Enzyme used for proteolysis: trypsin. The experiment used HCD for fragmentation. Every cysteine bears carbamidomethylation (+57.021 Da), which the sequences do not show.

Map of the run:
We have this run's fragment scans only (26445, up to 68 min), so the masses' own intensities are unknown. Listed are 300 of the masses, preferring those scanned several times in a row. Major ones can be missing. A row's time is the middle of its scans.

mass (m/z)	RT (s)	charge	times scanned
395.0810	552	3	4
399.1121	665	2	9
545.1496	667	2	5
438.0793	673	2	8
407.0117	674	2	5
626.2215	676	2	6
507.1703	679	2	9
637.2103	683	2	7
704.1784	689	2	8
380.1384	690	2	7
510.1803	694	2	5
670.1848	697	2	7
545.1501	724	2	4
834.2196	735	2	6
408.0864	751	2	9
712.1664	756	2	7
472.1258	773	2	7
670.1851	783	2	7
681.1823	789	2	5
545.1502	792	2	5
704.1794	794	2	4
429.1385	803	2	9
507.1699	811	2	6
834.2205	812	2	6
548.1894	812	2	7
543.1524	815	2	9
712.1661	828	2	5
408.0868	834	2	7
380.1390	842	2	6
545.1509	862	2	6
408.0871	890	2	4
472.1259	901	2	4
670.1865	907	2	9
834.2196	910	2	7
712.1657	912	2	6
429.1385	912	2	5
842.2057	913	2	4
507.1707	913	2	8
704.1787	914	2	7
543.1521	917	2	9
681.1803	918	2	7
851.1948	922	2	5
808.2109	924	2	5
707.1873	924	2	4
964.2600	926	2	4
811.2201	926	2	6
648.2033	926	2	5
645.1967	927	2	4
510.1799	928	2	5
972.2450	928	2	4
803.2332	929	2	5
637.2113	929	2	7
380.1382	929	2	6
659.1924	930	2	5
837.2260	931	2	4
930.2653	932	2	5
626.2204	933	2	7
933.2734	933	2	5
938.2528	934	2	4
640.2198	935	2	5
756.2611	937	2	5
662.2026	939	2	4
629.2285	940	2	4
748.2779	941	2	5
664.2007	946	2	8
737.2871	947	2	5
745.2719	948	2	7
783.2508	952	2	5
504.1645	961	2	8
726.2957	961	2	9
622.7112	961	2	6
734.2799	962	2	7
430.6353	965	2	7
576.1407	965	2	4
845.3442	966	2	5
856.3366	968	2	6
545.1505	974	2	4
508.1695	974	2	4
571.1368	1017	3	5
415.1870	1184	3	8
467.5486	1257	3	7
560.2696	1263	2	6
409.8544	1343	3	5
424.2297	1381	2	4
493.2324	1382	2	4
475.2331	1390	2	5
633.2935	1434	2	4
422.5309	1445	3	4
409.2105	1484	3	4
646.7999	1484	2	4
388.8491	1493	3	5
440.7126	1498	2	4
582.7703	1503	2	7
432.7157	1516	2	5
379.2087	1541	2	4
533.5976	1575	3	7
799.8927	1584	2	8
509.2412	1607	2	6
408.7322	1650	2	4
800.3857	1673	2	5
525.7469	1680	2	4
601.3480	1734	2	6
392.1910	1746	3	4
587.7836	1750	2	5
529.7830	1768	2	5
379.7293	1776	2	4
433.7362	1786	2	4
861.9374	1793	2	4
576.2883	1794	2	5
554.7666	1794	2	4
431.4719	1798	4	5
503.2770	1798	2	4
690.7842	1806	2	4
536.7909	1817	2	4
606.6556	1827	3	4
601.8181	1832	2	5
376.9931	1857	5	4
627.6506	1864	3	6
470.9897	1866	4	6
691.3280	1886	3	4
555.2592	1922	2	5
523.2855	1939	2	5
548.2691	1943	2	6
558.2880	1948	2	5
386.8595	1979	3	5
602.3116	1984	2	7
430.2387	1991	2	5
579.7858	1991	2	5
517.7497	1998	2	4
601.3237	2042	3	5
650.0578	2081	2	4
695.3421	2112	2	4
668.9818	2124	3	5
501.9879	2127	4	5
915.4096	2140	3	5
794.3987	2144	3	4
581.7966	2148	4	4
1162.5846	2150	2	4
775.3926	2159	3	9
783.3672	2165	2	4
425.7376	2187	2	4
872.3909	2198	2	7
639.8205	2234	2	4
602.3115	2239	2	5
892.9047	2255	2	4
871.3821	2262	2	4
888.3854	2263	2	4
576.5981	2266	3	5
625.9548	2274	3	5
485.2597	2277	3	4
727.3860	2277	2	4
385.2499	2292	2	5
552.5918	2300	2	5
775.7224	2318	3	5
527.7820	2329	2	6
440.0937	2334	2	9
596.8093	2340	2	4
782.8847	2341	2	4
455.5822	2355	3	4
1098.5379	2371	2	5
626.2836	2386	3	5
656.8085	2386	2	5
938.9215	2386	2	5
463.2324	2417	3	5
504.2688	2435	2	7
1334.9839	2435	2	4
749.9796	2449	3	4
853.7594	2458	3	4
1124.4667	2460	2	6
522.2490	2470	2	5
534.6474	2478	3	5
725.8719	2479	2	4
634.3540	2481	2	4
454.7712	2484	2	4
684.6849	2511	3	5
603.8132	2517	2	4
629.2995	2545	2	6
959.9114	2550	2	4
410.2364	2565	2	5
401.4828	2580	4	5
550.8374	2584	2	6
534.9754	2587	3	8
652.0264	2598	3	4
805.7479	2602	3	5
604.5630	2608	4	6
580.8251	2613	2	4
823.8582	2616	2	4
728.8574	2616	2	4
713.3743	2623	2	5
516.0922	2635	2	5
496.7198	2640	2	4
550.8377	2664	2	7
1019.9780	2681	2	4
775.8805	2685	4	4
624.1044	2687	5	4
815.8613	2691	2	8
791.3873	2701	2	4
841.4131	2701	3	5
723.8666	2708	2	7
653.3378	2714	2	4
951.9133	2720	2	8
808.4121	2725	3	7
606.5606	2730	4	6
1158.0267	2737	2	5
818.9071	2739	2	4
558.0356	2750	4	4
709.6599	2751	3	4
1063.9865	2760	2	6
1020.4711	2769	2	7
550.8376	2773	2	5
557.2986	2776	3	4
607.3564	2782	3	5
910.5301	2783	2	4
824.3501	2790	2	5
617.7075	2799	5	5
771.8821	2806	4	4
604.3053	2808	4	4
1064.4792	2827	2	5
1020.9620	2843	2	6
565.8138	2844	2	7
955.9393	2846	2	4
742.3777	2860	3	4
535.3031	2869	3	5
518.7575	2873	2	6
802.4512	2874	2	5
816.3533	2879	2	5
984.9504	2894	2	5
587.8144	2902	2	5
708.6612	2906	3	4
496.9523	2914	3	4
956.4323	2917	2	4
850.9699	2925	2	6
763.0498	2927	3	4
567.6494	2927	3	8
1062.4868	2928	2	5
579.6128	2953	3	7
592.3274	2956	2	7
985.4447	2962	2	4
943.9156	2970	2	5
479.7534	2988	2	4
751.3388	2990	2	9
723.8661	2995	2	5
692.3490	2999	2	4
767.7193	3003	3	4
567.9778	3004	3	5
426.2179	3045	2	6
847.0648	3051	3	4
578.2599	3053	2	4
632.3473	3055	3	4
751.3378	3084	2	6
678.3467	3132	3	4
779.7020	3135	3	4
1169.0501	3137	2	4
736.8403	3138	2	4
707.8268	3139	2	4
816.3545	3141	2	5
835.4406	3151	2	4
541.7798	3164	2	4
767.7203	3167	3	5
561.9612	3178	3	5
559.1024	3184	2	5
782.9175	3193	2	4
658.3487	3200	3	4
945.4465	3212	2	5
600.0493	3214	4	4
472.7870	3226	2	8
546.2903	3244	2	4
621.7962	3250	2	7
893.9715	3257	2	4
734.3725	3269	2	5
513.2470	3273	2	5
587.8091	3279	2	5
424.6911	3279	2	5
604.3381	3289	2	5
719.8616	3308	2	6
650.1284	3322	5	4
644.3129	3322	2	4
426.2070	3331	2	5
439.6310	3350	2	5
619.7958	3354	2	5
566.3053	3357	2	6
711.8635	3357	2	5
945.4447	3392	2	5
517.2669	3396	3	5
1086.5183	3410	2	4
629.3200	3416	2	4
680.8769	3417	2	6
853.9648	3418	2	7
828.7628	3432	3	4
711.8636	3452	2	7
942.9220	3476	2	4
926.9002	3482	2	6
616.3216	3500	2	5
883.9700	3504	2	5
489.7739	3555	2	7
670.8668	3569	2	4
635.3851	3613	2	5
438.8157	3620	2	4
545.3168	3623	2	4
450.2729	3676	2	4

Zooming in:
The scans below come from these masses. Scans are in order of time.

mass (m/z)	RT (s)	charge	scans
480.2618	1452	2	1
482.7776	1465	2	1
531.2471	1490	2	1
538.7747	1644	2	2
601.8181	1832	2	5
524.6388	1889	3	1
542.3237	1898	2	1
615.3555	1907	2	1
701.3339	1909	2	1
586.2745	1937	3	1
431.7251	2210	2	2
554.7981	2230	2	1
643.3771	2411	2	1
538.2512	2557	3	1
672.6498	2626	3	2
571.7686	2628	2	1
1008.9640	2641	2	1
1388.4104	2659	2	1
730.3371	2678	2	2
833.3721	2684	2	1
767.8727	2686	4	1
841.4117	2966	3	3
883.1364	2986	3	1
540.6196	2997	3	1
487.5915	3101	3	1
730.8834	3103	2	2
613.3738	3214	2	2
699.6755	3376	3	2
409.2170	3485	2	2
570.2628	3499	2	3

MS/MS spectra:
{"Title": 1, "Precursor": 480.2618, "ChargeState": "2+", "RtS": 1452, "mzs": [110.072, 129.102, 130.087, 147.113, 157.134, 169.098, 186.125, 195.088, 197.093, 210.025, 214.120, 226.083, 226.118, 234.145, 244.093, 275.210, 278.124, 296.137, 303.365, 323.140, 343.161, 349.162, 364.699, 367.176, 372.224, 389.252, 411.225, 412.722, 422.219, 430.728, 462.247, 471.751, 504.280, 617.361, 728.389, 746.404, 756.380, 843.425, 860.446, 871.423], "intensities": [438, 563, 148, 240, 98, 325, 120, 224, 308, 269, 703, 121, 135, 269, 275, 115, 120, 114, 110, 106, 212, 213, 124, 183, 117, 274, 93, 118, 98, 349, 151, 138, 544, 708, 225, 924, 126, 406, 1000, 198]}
Peak annotations: y7 = 860.45, y6 = 746.40, y5 = 617.36, b2 = 214.12, y1-H2O = 129.10, y4 = 504.28, y7-NH3 = 843.43, y7++ = 430.73, b2-NH3 = 197.09, NE internal = 244.09, y3 = 389.25, y1 = 147.11, y6-H2O = 728.39, b3 = 343.16, y1-NH3 = 130.09, prec-NH3++ = 471.75, y6-H2O++ = 364.70, NE-H2O internal = 226.08, a2 = 186.13, y3-NH3 = 372.22, y2 = 275.21, y7-NH3++ = 422.22
Peptide call: VNELDNKK (near certain, 99%)

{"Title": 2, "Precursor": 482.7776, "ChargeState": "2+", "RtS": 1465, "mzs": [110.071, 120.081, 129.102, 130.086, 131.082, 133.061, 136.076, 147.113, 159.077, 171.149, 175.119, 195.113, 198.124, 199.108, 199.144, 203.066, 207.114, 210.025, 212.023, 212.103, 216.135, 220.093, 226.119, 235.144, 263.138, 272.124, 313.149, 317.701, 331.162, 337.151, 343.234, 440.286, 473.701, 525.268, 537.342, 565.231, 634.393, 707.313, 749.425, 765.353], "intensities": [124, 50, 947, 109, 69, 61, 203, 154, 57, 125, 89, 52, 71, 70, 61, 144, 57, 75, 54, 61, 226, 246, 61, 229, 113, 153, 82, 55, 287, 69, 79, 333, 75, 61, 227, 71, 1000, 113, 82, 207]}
Peak annotations: y6 = 634.39, y1-H2O = 129.10, y4 = 440.29, b3 = 331.16, y5 = 537.34, b2 = 216.14, y1 = 147.11, b5++ = 263.14, y1-NH3 = 130.09, y7 = 749.43, b3-H2O = 313.15, y3 = 343.23, b2-H2O = 198.12, b2-NH3 = 199.11, b5 = 525.27, y6++ = 317.70, PP internal = 195.11
Peptide call: SKDPPPPVK (near certain, 99%)

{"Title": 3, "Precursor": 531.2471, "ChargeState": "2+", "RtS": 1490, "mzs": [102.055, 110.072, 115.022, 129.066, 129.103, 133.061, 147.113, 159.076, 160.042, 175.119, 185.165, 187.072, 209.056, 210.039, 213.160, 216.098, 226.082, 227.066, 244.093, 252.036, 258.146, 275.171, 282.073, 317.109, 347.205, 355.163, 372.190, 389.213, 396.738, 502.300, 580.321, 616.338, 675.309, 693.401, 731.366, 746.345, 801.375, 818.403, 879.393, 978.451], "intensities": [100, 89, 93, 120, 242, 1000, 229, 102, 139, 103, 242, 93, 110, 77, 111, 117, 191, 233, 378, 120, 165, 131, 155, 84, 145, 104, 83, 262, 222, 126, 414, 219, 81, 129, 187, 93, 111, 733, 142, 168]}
Peak annotations: y7 = 818.40, b2 = 244.09, y3 = 389.21, y1-H2O = 129.10, b2-NH3 = 227.07, y1 = 147.11, y5 = 616.34, b2-H2O = 226.08, y6 = 731.37, y2-NH3 = 258.15, y2 = 275.17, y4 = 502.30, a2 = 216.10, y7-NH3 = 801.38, SDN internal = 317.11, y3-NH3 = 372.19
Peptide call: DQSDNLNQK (near certain, 99%)

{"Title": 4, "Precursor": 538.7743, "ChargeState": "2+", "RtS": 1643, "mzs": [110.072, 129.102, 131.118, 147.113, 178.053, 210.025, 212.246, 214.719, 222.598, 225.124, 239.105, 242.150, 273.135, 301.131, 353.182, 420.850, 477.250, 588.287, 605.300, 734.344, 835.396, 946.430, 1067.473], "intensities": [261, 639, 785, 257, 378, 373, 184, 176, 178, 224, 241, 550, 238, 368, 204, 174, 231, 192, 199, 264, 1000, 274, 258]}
Peak annotations: y7 = 835.40, y1-H2O = 129.10, b2 = 242.15, y8-NH3 = 946.43, y6 = 734.34, y1 = 147.11, y4 = 477.25, b2-NH3 = 225.12, y5 = 605.30, y5-NH3 = 588.29
Peptide call: LQTEQAQMK (near certain, 99%)

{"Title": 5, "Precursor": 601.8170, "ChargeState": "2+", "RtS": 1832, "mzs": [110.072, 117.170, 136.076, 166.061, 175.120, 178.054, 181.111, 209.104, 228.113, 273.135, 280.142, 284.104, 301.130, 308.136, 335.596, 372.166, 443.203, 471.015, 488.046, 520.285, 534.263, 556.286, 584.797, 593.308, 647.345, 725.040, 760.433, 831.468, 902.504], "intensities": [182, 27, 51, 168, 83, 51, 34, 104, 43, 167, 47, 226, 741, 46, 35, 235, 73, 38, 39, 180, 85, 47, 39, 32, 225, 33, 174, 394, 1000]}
Peak annotations: y9 = 902.50, b2 = 301.13, y8 = 831.47, b3 = 372.17, y6 = 647.35, imm(H) = 110.07, y10++ = 520.29, y7 = 760.43, a2 = 273.14, HA internal = 209.10, y5 = 534.26, y1 = 175.12, b4 = 443.20, imm(Y) = 136.08, HAA internal = 280.14, b5 = 556.29, prec-NH3++ = 593.31
Peptide call: YHAAILSNSAR (near certain, 99%)

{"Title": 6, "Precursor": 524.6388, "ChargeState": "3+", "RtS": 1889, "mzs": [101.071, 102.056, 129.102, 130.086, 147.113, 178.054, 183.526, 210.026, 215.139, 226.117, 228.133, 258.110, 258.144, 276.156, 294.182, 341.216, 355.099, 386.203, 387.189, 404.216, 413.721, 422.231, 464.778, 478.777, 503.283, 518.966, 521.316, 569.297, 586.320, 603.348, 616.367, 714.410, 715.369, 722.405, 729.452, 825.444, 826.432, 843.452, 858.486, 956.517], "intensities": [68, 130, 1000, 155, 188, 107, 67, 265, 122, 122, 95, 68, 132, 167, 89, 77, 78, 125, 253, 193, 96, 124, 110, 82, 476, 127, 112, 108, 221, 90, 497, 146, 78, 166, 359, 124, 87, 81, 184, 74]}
Peak annotations: y1-H2O = 129.10, y5 = 616.37, y4 = 503.28, y6 = 729.45, y3-NH3 = 387.19, b6 = 586.32, y3 = 404.22, y1 = 147.11, y7 = 858.49, y2 = 276.16, y13++ = 722.41, y1-NH3 = 130.09, b7 = 714.41, y2-H2O = 258.14, imm(E) = 102.06, prec-NH3+++ = 518.97, y3-H2O = 386.20, b8-H2O = 825.44, b8++ = 422.23, TL internal = 215.14, b6-NH3 = 569.30, b8-NH3++ = 413.72, VQ internal = 228.13, b8-NH3 = 826.43, b9++ = 478.78, b8 = 843.45, IVQ internal = 341.22, imm(Q) = 101.07, QE internal = 258.11
Peptide call: KGTLADKEIIVQEK (near certain, 99%)

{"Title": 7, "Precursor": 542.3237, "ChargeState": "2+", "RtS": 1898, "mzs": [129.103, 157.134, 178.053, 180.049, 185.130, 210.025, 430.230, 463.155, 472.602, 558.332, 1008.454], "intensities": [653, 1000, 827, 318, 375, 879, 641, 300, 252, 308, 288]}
Peak annotations: a2 = 157.13, y1-H2O = 129.10, y4 = 430.23, b2 = 185.13, y5 = 558.33
Peptide call: AIEIVKPGEK (very likely, 90%)

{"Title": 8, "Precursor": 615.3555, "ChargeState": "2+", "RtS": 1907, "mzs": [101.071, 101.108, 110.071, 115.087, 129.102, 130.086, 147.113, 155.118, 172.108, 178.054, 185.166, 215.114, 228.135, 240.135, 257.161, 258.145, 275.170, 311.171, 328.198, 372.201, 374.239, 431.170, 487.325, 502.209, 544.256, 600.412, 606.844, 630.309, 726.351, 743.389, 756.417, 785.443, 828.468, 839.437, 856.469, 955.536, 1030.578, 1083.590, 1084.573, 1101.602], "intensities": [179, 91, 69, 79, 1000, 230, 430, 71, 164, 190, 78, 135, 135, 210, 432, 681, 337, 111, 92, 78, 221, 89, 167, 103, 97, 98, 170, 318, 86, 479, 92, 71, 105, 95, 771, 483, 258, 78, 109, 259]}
Peak annotations: y1-H2O = 129.10, b8 = 856.47, y2-NH3 = 258.15, b9 = 955.54, b7 = 743.39, b3 = 257.16, y1 = 147.11, y2 = 275.17, b6 = 630.31, y10 = 1101.60, y9 = 1030.58, y1-NH3 = 130.09, y3 = 374.24, b3-NH3 = 240.14, imm(Q) = 101.07, prec-NH3++ = 606.84, y4 = 487.33, VQ internal = 228.14, y10-NH3 = 1084.57, y5 = 600.41, b8-NH3 = 839.44, a1 = 101.11, GCNV internal = 431.17, b7-NH3 = 726.35, b7++ = 372.20, b10 = 1083.59
Peptide call: KAGCNVLLVQK (near certain, 99%)

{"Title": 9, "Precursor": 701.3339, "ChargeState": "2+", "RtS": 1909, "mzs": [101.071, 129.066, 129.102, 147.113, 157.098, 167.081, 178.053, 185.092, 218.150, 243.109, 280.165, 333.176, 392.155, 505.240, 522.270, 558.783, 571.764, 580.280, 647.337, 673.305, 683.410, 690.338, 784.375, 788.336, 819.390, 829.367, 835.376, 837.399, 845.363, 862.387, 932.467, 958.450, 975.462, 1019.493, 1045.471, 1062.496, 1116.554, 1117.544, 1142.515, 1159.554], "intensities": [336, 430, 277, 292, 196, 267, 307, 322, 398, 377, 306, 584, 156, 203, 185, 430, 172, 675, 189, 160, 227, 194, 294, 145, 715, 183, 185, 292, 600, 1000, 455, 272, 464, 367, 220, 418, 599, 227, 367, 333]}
Peak annotations: y8 = 862.39, y11++ = 580.28, y8-NH3 = 845.36, y3 = 333.18, y9 = 975.46, b2 = 129.07, y10 = 1062.50, y2 = 218.15, b3 = 243.11, y11-NH3 = 1142.52, a2 = 101.07, y11 = 1159.55, PS internal = 185.09, y1 = 147.11, y1-H2O = 129.10, y9-NH3 = 958.45, PS-H2O internal = 167.08, y10-NH3 = 1045.47, PS-CO internal = 157.10, y6 = 690.34, b6-H2O = 522.27, y11-NH3++ = 571.76, y6-NH3 = 673.31, y7-NH3 = 788.34
Peptide call: GANPSLGDAER(+0.98)DAK (very likely, 90%)

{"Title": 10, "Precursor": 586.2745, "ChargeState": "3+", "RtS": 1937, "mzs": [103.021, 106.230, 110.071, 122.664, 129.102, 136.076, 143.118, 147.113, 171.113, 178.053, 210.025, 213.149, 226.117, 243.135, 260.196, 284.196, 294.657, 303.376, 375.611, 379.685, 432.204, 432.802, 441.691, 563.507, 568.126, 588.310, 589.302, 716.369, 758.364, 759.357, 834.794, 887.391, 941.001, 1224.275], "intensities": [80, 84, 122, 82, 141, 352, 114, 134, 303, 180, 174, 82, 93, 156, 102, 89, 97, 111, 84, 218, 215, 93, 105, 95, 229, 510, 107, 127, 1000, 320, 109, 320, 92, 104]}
Peak annotations: none
Peptide call: no reliable match

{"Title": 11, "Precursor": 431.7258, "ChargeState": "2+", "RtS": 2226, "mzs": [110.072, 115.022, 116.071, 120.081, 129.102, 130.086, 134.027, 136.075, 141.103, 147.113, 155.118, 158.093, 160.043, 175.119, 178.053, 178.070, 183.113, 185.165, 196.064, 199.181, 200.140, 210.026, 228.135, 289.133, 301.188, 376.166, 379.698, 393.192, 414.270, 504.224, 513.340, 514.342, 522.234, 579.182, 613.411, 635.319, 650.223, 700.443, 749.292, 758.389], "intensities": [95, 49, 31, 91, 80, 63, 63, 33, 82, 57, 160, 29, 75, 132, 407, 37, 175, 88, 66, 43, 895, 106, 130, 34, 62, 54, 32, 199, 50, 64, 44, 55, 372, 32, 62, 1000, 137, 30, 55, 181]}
Peak annotations: y5 = 635.32, a2 = 200.14, y4 = 522.23, y3 = 393.19, y1 = 175.12, b2 = 228.14, y4-H2O = 504.22, y3-NH3 = 376.17, y2-NH3 = 289.13, y1-NH3 = 158.09
Peptide call: NIIESMR (very likely, 95%)

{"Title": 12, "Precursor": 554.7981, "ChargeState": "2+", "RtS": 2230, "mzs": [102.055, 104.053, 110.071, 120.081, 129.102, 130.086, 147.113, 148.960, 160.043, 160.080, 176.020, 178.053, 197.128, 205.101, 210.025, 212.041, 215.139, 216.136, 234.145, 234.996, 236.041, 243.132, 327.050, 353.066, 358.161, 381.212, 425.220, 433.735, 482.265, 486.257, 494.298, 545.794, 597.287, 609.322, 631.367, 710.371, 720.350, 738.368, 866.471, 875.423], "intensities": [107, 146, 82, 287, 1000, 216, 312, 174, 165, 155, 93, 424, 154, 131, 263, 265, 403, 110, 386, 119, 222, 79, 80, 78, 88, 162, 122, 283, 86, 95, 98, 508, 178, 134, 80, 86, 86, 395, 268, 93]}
Peak annotations: y1-H2O = 129.10, prec-H2O++ = 545.79, a2 = 215.14, y6 = 738.37, y2 = 234.15, y1 = 147.11, imm(F) = 120.08, y7++ = 433.74, y7 = 866.47, y1-NH3 = 130.09, b5-H2O = 597.29, y3 = 381.21, y5 = 609.32, y7-NH3++ = 425.22, y2-H2O = 216.14, a1 = 102.06, y4 = 494.30, LKED internal = 486.26, EDL internal = 358.16, b6-H2O = 710.37, b4-H2O = 482.27, y6-H2O = 720.35, b2 = 243.13
Peptide call: ELKEDLFSK (near certain, 99%)

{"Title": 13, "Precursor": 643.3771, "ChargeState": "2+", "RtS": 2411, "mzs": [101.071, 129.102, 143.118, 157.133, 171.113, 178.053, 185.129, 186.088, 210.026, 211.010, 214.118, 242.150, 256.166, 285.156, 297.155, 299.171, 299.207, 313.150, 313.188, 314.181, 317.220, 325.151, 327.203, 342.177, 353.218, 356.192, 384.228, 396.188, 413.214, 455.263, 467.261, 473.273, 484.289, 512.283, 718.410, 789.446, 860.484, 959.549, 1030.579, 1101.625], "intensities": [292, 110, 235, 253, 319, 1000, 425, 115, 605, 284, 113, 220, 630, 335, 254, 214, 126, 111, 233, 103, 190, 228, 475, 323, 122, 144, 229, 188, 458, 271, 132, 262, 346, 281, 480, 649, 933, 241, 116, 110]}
Peak annotations: y10 = 860.48, y9 = 789.45, b3 = 256.17, y8 = 718.41, b4 = 327.20, b2 = 185.13, a2 = 157.13, y11 = 959.55, AAVA internal = 313.19, AAV internal = 242.15, VAAG internal = 299.17, y3 = 317.22, y3-H2O = 299.21, y12 = 1030.58, AGG internal = 186.09, y1-H2O = 129.10, y13 = 1101.63
Peptide call: ALAAVAAGGTSVGIK (near certain, 99%)

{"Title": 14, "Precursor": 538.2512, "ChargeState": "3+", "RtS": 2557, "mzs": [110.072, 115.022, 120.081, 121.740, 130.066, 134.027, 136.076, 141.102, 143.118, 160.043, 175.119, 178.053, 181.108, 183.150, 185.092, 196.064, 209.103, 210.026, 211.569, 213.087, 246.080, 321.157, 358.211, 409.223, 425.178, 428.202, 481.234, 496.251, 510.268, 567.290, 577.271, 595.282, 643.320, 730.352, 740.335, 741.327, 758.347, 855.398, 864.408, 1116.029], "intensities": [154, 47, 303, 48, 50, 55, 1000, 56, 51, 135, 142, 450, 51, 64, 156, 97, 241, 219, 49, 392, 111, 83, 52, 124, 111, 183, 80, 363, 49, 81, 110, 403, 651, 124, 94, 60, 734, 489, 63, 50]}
Peak annotations: imm(Y) = 136.08, b7 = 758.35, y5 = 643.32, b8 = 855.40, b6 = 595.28, PD internal = 213.09, y4 = 496.25, imm(F) = 120.08, b2 = 209.10, b8++ = 428.20, PD-CO internal = 185.09, imm(H) = 110.07, y1 = 175.12, y3 = 409.22, a7 = 730.35, b4 = 425.18, b6-H2O = 577.27, b7-H2O = 740.34, y2-NH3 = 321.16, a6 = 567.29, y6-NH3 = 741.33, a2 = 181.11
Peptide call: AHTDIGYPDFSAYR (near certain, 99%)

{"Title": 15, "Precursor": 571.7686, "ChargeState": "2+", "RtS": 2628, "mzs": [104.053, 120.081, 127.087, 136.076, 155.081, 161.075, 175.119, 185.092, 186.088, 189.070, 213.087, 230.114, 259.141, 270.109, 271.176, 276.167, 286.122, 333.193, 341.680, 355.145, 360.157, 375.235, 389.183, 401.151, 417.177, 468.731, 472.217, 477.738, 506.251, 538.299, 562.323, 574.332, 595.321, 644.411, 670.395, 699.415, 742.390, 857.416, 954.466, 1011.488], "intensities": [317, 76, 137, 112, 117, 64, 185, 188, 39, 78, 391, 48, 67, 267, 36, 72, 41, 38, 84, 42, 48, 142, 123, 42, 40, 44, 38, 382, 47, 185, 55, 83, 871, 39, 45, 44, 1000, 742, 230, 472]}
Peak annotations: y6 = 742.39, y5 = 595.32, y7 = 857.42, y9 = 1011.49, PD internal = 213.09, y8++ = 477.74, imm(M) = 104.05, GPD internal = 270.11, y8 = 954.47, PD-CO internal = 185.09, y1 = 175.12, y4 = 538.30, y3 = 375.24, GP-CO internal = 127.09, GP internal = 155.08, imm(Y) = 136.08, b2 = 189.07, imm(F) = 120.08, y2 = 276.17, y2-NH3 = 259.14, a2 = 161.08, PDF internal = 360.16, y9++ = 506.25, y8-H2O++ = 468.73, b4 = 401.15, b3 = 286.12, GPDF internal = 417.18
Peptide call: MGPDFGYVTR (near certain, 99%)

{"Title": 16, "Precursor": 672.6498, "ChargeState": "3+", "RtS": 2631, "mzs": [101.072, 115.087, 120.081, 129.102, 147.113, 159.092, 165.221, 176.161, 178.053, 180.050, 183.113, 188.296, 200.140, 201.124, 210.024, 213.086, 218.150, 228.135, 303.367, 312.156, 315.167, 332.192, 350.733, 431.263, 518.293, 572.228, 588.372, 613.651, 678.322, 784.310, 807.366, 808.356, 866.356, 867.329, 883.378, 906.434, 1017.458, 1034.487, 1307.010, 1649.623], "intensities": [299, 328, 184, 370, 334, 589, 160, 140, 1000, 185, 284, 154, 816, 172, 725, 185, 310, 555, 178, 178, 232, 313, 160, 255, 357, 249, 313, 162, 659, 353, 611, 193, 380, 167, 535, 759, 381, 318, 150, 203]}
Peak annotations: a2 = 200.14, y8 = 906.43, y6 = 678.32, y7 = 807.37, b2 = 228.14, b8 = 883.38, y9-NH3 = 1017.46, b8-NH3 = 866.36, y1-H2O = 129.10, y5 = 518.29, b7 = 784.31, y1 = 147.11, y9 = 1034.49, y3 = 332.19, y2 = 218.15, imm(Q) = 101.07, y4 = 431.26, b5 = 572.23, y3-NH3 = 315.17, DP internal = 213.09, PDV internal = 312.16, y2-NH3 = 201.12
Peptide call: NLNDDPDVVQVECSVNAK (near certain, 99%)

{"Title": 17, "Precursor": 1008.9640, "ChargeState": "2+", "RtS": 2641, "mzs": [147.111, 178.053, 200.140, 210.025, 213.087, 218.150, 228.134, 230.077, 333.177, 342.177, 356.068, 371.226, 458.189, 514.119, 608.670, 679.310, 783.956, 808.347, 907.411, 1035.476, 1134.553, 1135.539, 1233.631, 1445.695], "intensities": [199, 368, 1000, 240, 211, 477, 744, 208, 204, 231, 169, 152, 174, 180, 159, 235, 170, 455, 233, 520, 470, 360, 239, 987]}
Relative to scan 16, this peptide measures about 0.99 Da heavier. Shared peaks include that scan's b2, y1 and y2. Shifted by that mass: scan 16's y3 to 333.18, y6 to 679.31, y7 to 808.35, y8 to 907.41, y9 to 1035.48.
Peak annotations: a2 = 200.14, y13 = 1445.70, b2 = 228.13, y9 = 1035.48, y2 = 218.15, y10 = 1134.55, y7 = 808.35, y11 = 1233.63, y6 = 679.31, y8 = 907.41, b3 = 342.18, DP internal = 213.09, ND internal = 230.08, y3 = 333.18, y1 = 147.11, LNDD internal = 458.19
Peptide call: NLNDDPDVVQVECSVN(+0.98)AK (near certain, 99%)

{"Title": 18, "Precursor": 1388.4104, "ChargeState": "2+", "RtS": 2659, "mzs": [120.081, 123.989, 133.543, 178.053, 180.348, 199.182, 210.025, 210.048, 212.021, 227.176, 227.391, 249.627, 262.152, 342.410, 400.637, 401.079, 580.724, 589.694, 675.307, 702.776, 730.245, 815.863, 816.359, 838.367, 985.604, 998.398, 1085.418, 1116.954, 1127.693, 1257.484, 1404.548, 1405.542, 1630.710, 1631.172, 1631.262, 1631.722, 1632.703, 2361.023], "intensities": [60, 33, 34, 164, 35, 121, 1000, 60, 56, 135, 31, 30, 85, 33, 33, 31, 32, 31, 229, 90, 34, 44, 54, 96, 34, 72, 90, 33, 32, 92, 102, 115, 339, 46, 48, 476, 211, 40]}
Peak annotations: none
Peptide call: no peptide assigned

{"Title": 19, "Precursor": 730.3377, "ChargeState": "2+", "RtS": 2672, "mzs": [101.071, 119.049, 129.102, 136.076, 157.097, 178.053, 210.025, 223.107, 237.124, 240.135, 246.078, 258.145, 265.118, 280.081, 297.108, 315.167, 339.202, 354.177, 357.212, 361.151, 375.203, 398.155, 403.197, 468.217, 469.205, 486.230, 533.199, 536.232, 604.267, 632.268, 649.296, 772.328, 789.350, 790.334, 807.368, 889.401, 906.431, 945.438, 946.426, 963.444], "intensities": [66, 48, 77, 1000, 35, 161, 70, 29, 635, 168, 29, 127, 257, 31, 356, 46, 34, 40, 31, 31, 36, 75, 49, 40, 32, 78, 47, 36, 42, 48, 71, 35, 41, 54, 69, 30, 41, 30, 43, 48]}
Peak annotations: none
Peptide call: no peptide assigned

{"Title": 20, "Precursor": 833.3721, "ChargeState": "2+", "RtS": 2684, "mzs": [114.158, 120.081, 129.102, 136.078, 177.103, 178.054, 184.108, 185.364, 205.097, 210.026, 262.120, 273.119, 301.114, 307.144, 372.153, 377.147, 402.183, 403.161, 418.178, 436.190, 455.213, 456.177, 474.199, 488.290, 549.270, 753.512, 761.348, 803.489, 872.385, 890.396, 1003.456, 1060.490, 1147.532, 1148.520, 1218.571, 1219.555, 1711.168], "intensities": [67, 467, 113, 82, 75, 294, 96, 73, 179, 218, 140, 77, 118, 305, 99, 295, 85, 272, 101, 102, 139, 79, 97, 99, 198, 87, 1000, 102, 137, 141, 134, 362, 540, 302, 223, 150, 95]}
Peak annotations: y6 = 761.35, y10 = 1147.53, imm(F) = 120.08, y9 = 1060.49, y2 = 307.14, b4 = 377.15, y11 = 1218.57, y4 = 549.27, b2 = 205.10, y7 = 890.40, b3 = 262.12, LEPD internal = 455.21, y7-H2O = 872.39, GGDA internal = 301.11, y1-H2O = 129.10, y3 = 436.19, y3-H2O = 418.18, a2 = 177.10
Peptide call: FGGDAASGLEPDLECK (near certain, 99%)

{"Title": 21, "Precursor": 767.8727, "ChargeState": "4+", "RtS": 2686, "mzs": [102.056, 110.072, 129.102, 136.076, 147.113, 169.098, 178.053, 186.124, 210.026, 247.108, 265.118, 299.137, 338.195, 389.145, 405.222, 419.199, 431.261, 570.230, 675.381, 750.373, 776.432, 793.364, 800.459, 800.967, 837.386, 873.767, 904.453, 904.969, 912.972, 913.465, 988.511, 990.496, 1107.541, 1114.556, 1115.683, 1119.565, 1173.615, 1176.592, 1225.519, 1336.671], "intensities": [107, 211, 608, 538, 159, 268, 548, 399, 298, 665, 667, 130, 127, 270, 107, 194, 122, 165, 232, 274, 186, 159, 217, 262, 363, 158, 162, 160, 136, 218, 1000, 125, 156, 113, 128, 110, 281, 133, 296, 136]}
Peak annotations: y9 = 988.51, a2 = 265.12, y1-H2O = 129.10, imm(Y) = 136.08, GK internal = 186.12, b11-H2O = 1225.52, y11 = 1173.62, y13++ = 750.37, b3-H2O = 389.15, PA internal = 169.10, y6 = 675.38, imm(H) = 110.07, y7 = 776.43, b7-H2O = 793.36, y1 = 147.11, y12 = 1336.67, y6++ = 338.20, y4 = 431.26, y20-H2O++ = 1119.57, PAVH internal = 405.22, a1 = 102.06
Peptide call: EYNPAVHGPYDPARYYGKPDTPFGQVK at M+2 (very likely, 90%)

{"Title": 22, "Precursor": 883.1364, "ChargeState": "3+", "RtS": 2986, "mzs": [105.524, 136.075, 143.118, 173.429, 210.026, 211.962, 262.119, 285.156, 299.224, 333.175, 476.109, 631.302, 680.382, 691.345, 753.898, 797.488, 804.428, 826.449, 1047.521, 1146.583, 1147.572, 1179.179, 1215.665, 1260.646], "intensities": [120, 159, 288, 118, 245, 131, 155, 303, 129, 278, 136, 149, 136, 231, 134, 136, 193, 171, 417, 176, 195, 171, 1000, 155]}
Peak annotations: none
Peptide call: no reliable match

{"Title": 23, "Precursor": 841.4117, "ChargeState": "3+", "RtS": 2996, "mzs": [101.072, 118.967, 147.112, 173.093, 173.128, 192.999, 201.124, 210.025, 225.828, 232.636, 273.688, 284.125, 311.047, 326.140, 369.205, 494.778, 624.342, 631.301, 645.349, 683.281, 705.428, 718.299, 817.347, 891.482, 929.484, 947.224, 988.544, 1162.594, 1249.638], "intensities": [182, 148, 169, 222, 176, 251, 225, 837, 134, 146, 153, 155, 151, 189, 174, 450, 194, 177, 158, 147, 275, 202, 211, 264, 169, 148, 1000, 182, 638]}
Peak annotations: y10 = 988.54, y13 = 1249.64, y10++ = 494.78, y7 = 705.43, y9 = 891.48, SI internal = 201.12, b2 = 173.09, b8 = 817.35, b7 = 718.30, imm(Q) = 101.07, y12 = 1162.59, SI-CO internal = 173.13, y1 = 147.11, b3-H2O = 284.13
Peptide call: ATEDATEVQQSISSSPGEGAIVAFK (very likely, 90%)

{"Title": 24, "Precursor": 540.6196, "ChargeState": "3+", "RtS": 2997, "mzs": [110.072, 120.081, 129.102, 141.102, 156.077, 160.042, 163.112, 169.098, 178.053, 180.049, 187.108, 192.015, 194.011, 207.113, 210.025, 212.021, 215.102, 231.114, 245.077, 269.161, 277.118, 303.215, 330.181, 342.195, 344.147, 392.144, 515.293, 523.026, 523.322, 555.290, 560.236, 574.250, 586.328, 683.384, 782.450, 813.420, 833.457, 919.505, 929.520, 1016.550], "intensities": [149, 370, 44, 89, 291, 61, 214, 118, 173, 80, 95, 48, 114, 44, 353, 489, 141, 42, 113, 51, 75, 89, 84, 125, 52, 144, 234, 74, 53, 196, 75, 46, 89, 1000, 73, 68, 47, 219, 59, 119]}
Peak annotations: y6 = 683.38, imm(F) = 120.08, y4 = 515.29, DEF internal = 392.14, b2 = 215.10, y6++ = 342.20, y9 = 1016.55, PA internal = 169.10, DE internal = 245.08, a2 = 187.11, y2 = 303.22, PA-CO internal = 141.10, y5 = 586.33, EF internal = 277.12, y7 = 782.45, y8 = 929.52, b3 = 344.15, y1-H2O = 129.10
Peptide call: VDEFLSFVPAPDRK (near certain, 99%)

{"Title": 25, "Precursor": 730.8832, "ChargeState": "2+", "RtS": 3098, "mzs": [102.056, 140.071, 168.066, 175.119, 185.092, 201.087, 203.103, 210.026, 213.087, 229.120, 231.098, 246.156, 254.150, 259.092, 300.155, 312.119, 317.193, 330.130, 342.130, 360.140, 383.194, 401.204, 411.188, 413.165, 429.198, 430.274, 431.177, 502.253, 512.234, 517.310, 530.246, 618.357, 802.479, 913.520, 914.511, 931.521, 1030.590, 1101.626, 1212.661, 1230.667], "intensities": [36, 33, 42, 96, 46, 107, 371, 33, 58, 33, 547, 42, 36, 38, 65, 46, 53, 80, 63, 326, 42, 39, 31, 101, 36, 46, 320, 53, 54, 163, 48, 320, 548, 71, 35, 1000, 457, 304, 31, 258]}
Peak annotations: y9 = 931.52, y8 = 802.48, b2 = 231.10, y10 = 1030.59, a2 = 203.10, b3 = 360.14, b4 = 431.18, y6 = 618.36, y11 = 1101.63, y12 = 1230.67, y5 = 517.31, EA internal = 201.09, b4-H2O = 413.17, y1 = 175.12, EEA internal = 330.13, EAV internal = 300.16, b3-H2O = 342.13, b2-H2O = 213.09, b5-H2O = 512.23, a5 = 502.25, y3 = 317.19, b5 = 530.25, EEA-H2O internal = 312.12, y4 = 430.27, y2 = 246.16, EE internal = 259.09, EEAV internal = 429.20, imm(E) = 102.06, VE internal = 229.12, y12-H2O = 1212.66
Peptide call: TEEAVEALTSLAAR (near certain, 99%)

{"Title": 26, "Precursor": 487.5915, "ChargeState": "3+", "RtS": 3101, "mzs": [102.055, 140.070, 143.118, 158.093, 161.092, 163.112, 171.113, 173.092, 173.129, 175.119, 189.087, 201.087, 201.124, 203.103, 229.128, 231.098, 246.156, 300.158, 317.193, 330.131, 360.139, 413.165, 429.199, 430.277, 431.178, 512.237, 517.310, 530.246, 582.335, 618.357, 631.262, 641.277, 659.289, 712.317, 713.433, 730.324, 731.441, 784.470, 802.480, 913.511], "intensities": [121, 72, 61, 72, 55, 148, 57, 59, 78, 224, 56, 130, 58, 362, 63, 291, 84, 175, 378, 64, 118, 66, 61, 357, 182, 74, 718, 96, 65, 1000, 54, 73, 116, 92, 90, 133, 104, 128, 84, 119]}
The same neutral mass as scan 25, in a different charge state and at about the same time. The peaks in common include scan 25's b5, y1, y2, y3, y4, y5, y6 and y8.
Peak annotations: y6 = 618.36, y5 = 517.31, y3 = 317.19, a2 = 203.10, y4 = 430.28, b2 = 231.10, y1 = 175.12, b4 = 431.18, EAV internal = 300.16, b7 = 730.32, EA internal = 201.09, y8-H2O = 784.47, imm(E) = 102.06, y9-H2O = 913.51, b3 = 360.14, b6 = 659.29, y7 = 731.44, b5 = 530.25, b7-H2O = 712.32, y7-H2O = 713.43, y2 = 246.16, y8 = 802.48, SL-CO internal = 173.13, b5-H2O = 512.24, b6-H2O = 641.28, y1-NH3 = 158.09, b4-H2O = 413.17, EEA internal = 330.13, y2-NH3 = 229.13, AV-CO internal = 143.12, EEAV internal = 429.20, EA-CO internal = 173.09, SL internal = 201.12, AV internal = 171.11, TS internal = 189.09, TS-CO internal = 161.09
Peptide call: TEEAVEALTSLAAR (near certain, 99%)

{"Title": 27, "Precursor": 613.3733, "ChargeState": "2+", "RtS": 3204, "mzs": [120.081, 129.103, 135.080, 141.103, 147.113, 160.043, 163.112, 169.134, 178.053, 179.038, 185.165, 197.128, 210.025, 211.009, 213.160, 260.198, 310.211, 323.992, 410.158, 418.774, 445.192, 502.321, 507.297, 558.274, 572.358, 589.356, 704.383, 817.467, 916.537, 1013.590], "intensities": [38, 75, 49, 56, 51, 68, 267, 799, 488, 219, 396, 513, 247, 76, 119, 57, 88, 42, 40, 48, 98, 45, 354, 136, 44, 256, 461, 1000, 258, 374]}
Peak annotations: y7 = 817.47, PV-CO internal = 169.13, PV internal = 197.13, y6 = 704.38, a2 = 185.17, y9 = 1013.59, y9++ = 507.30, y8 = 916.54, y5 = 589.36, b2 = 213.16, IN(+0.98)SE internal = 445.19, b3 = 310.21, y1-H2O = 129.10, y2 = 260.20, y1 = 147.11, y4 = 502.32
Peptide call: VLPVIN(+0.98)SELLK (near certain, 99%)

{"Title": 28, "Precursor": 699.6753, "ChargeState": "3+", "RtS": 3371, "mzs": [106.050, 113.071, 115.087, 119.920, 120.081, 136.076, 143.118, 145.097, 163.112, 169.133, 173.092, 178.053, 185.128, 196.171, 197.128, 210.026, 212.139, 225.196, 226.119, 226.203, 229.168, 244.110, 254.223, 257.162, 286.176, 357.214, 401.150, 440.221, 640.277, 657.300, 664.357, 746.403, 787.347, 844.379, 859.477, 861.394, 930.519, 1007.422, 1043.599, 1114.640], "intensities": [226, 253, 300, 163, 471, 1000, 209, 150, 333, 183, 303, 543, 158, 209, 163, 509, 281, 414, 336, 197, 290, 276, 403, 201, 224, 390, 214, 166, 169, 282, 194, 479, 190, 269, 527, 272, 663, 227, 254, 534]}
Peak annotations: none
Peptide call: none found
Seems to contain ions of: TAIALAIAQELGTK, charge 2, m/z 700.41; its peaks: b2 = 173.09, b3 = 286.18, b4 = 357.21, y7 = 746.40, y9 = 930.52, y11 = 1114.64

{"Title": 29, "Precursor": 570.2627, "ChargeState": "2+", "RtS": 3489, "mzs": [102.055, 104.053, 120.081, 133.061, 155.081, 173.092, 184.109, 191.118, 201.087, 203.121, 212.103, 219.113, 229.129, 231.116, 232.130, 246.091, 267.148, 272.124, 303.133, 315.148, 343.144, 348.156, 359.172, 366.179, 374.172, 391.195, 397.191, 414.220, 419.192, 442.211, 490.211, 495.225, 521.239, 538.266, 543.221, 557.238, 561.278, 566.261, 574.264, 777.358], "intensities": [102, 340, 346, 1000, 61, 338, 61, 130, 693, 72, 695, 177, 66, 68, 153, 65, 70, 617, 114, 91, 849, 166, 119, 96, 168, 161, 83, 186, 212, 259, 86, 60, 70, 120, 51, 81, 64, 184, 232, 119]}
Peak annotations: y1 = 133.06, PNM internal = 343.14, PN internal = 212.10, b2 = 201.09, b3 = 272.12, imm(F) = 120.08, imm(M) = 104.05, a2 = 173.09, PNMV internal = 442.21, y5 = 574.26, b4 = 419.19, b5 = 566.26, AF internal = 219.11, EAF internal = 348.16, a4 = 391.20, y2 = 232.13, AF-CO internal = 191.12, a5 = 538.27, FPN internal = 359.17, b7 = 777.36, imm(E) = 102.06, AFF internal = 366.18, FPNM internal = 490.21, y5-NH3 = 557.24, MV-CO internal = 203.12, MV internal = 231.12, NM internal = 246.09, PN-CO internal = 184.11, EAFF internal = 495.23
Peptide call: AEAFFPNMVN (near certain, 99%)

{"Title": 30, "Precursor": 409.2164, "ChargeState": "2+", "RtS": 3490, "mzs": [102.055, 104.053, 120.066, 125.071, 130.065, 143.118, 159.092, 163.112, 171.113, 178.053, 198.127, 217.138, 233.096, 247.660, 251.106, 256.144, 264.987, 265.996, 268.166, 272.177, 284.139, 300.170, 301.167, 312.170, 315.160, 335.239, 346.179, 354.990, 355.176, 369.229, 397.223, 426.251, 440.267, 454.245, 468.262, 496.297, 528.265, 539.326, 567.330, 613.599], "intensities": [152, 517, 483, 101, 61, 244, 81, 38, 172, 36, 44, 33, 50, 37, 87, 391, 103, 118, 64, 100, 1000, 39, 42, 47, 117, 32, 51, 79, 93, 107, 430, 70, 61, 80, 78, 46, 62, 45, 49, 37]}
Peak annotations: imm(M) = 104.05, y1 = 120.07, PWI internal = 397.22, a2 = 143.12, b2 = 171.11, y1-H2O = 102.06, APW internal = 355.18, y2 = 251.11, imm(W) = 159.09, b4 = 454.25, APWI internal = 468.26, a4 = 426.25, b3 = 268.17, PWIM internal = 528.27, y3-H2O = 346.18, y2-H2O = 233.10, b5 = 567.33
Peptide call: VAPWIMT (near certain, 98%)

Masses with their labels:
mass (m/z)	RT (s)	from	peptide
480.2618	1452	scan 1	VNELDNKK
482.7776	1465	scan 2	SKDPPPPVK
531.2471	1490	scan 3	DQSDNLNQK
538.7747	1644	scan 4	LQTEQAQMK
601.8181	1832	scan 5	YHAAILSNSAR
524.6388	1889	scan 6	KGTLADKEIIVQEK
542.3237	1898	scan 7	AIEIVKPGEK
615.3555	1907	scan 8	KAGCNVLLVQK
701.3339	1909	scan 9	GANPSLGDAER(+0.98)DAK
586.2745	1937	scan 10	unlabelled
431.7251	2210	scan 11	NIIESMR
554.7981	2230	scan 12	ELKEDLFSK
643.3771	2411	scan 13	ALAAVAAGGTSVGIK
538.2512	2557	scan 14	AHTDIGYPDFSAYR
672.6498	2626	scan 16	NLNDDPDVVQVECSVNAK
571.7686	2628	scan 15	MGPDFGYVTR
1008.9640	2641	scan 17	NLNDDPDVVQVECSVN(+0.98)AK
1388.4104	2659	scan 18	unlabelled
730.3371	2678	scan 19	unlabelled
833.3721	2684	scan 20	FGGDAASGLEPDLECK
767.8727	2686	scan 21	EYNPAVHGPYDPARYYGKPDTPFGQVK at M+2
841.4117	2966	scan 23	ATEDATEVQQSISSSPGEGAIVAFK
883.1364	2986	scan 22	unlabelled
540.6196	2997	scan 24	VDEFLSFVPAPDRK
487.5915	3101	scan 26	TEEAVEALTSLAAR
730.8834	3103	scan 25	TEEAVEALTSLAAR
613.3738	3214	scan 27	VLPVIN(+0.98)SELLK
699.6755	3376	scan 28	unlabelled
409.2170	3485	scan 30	VAPWIMT
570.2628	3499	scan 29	AEAFFPNMVN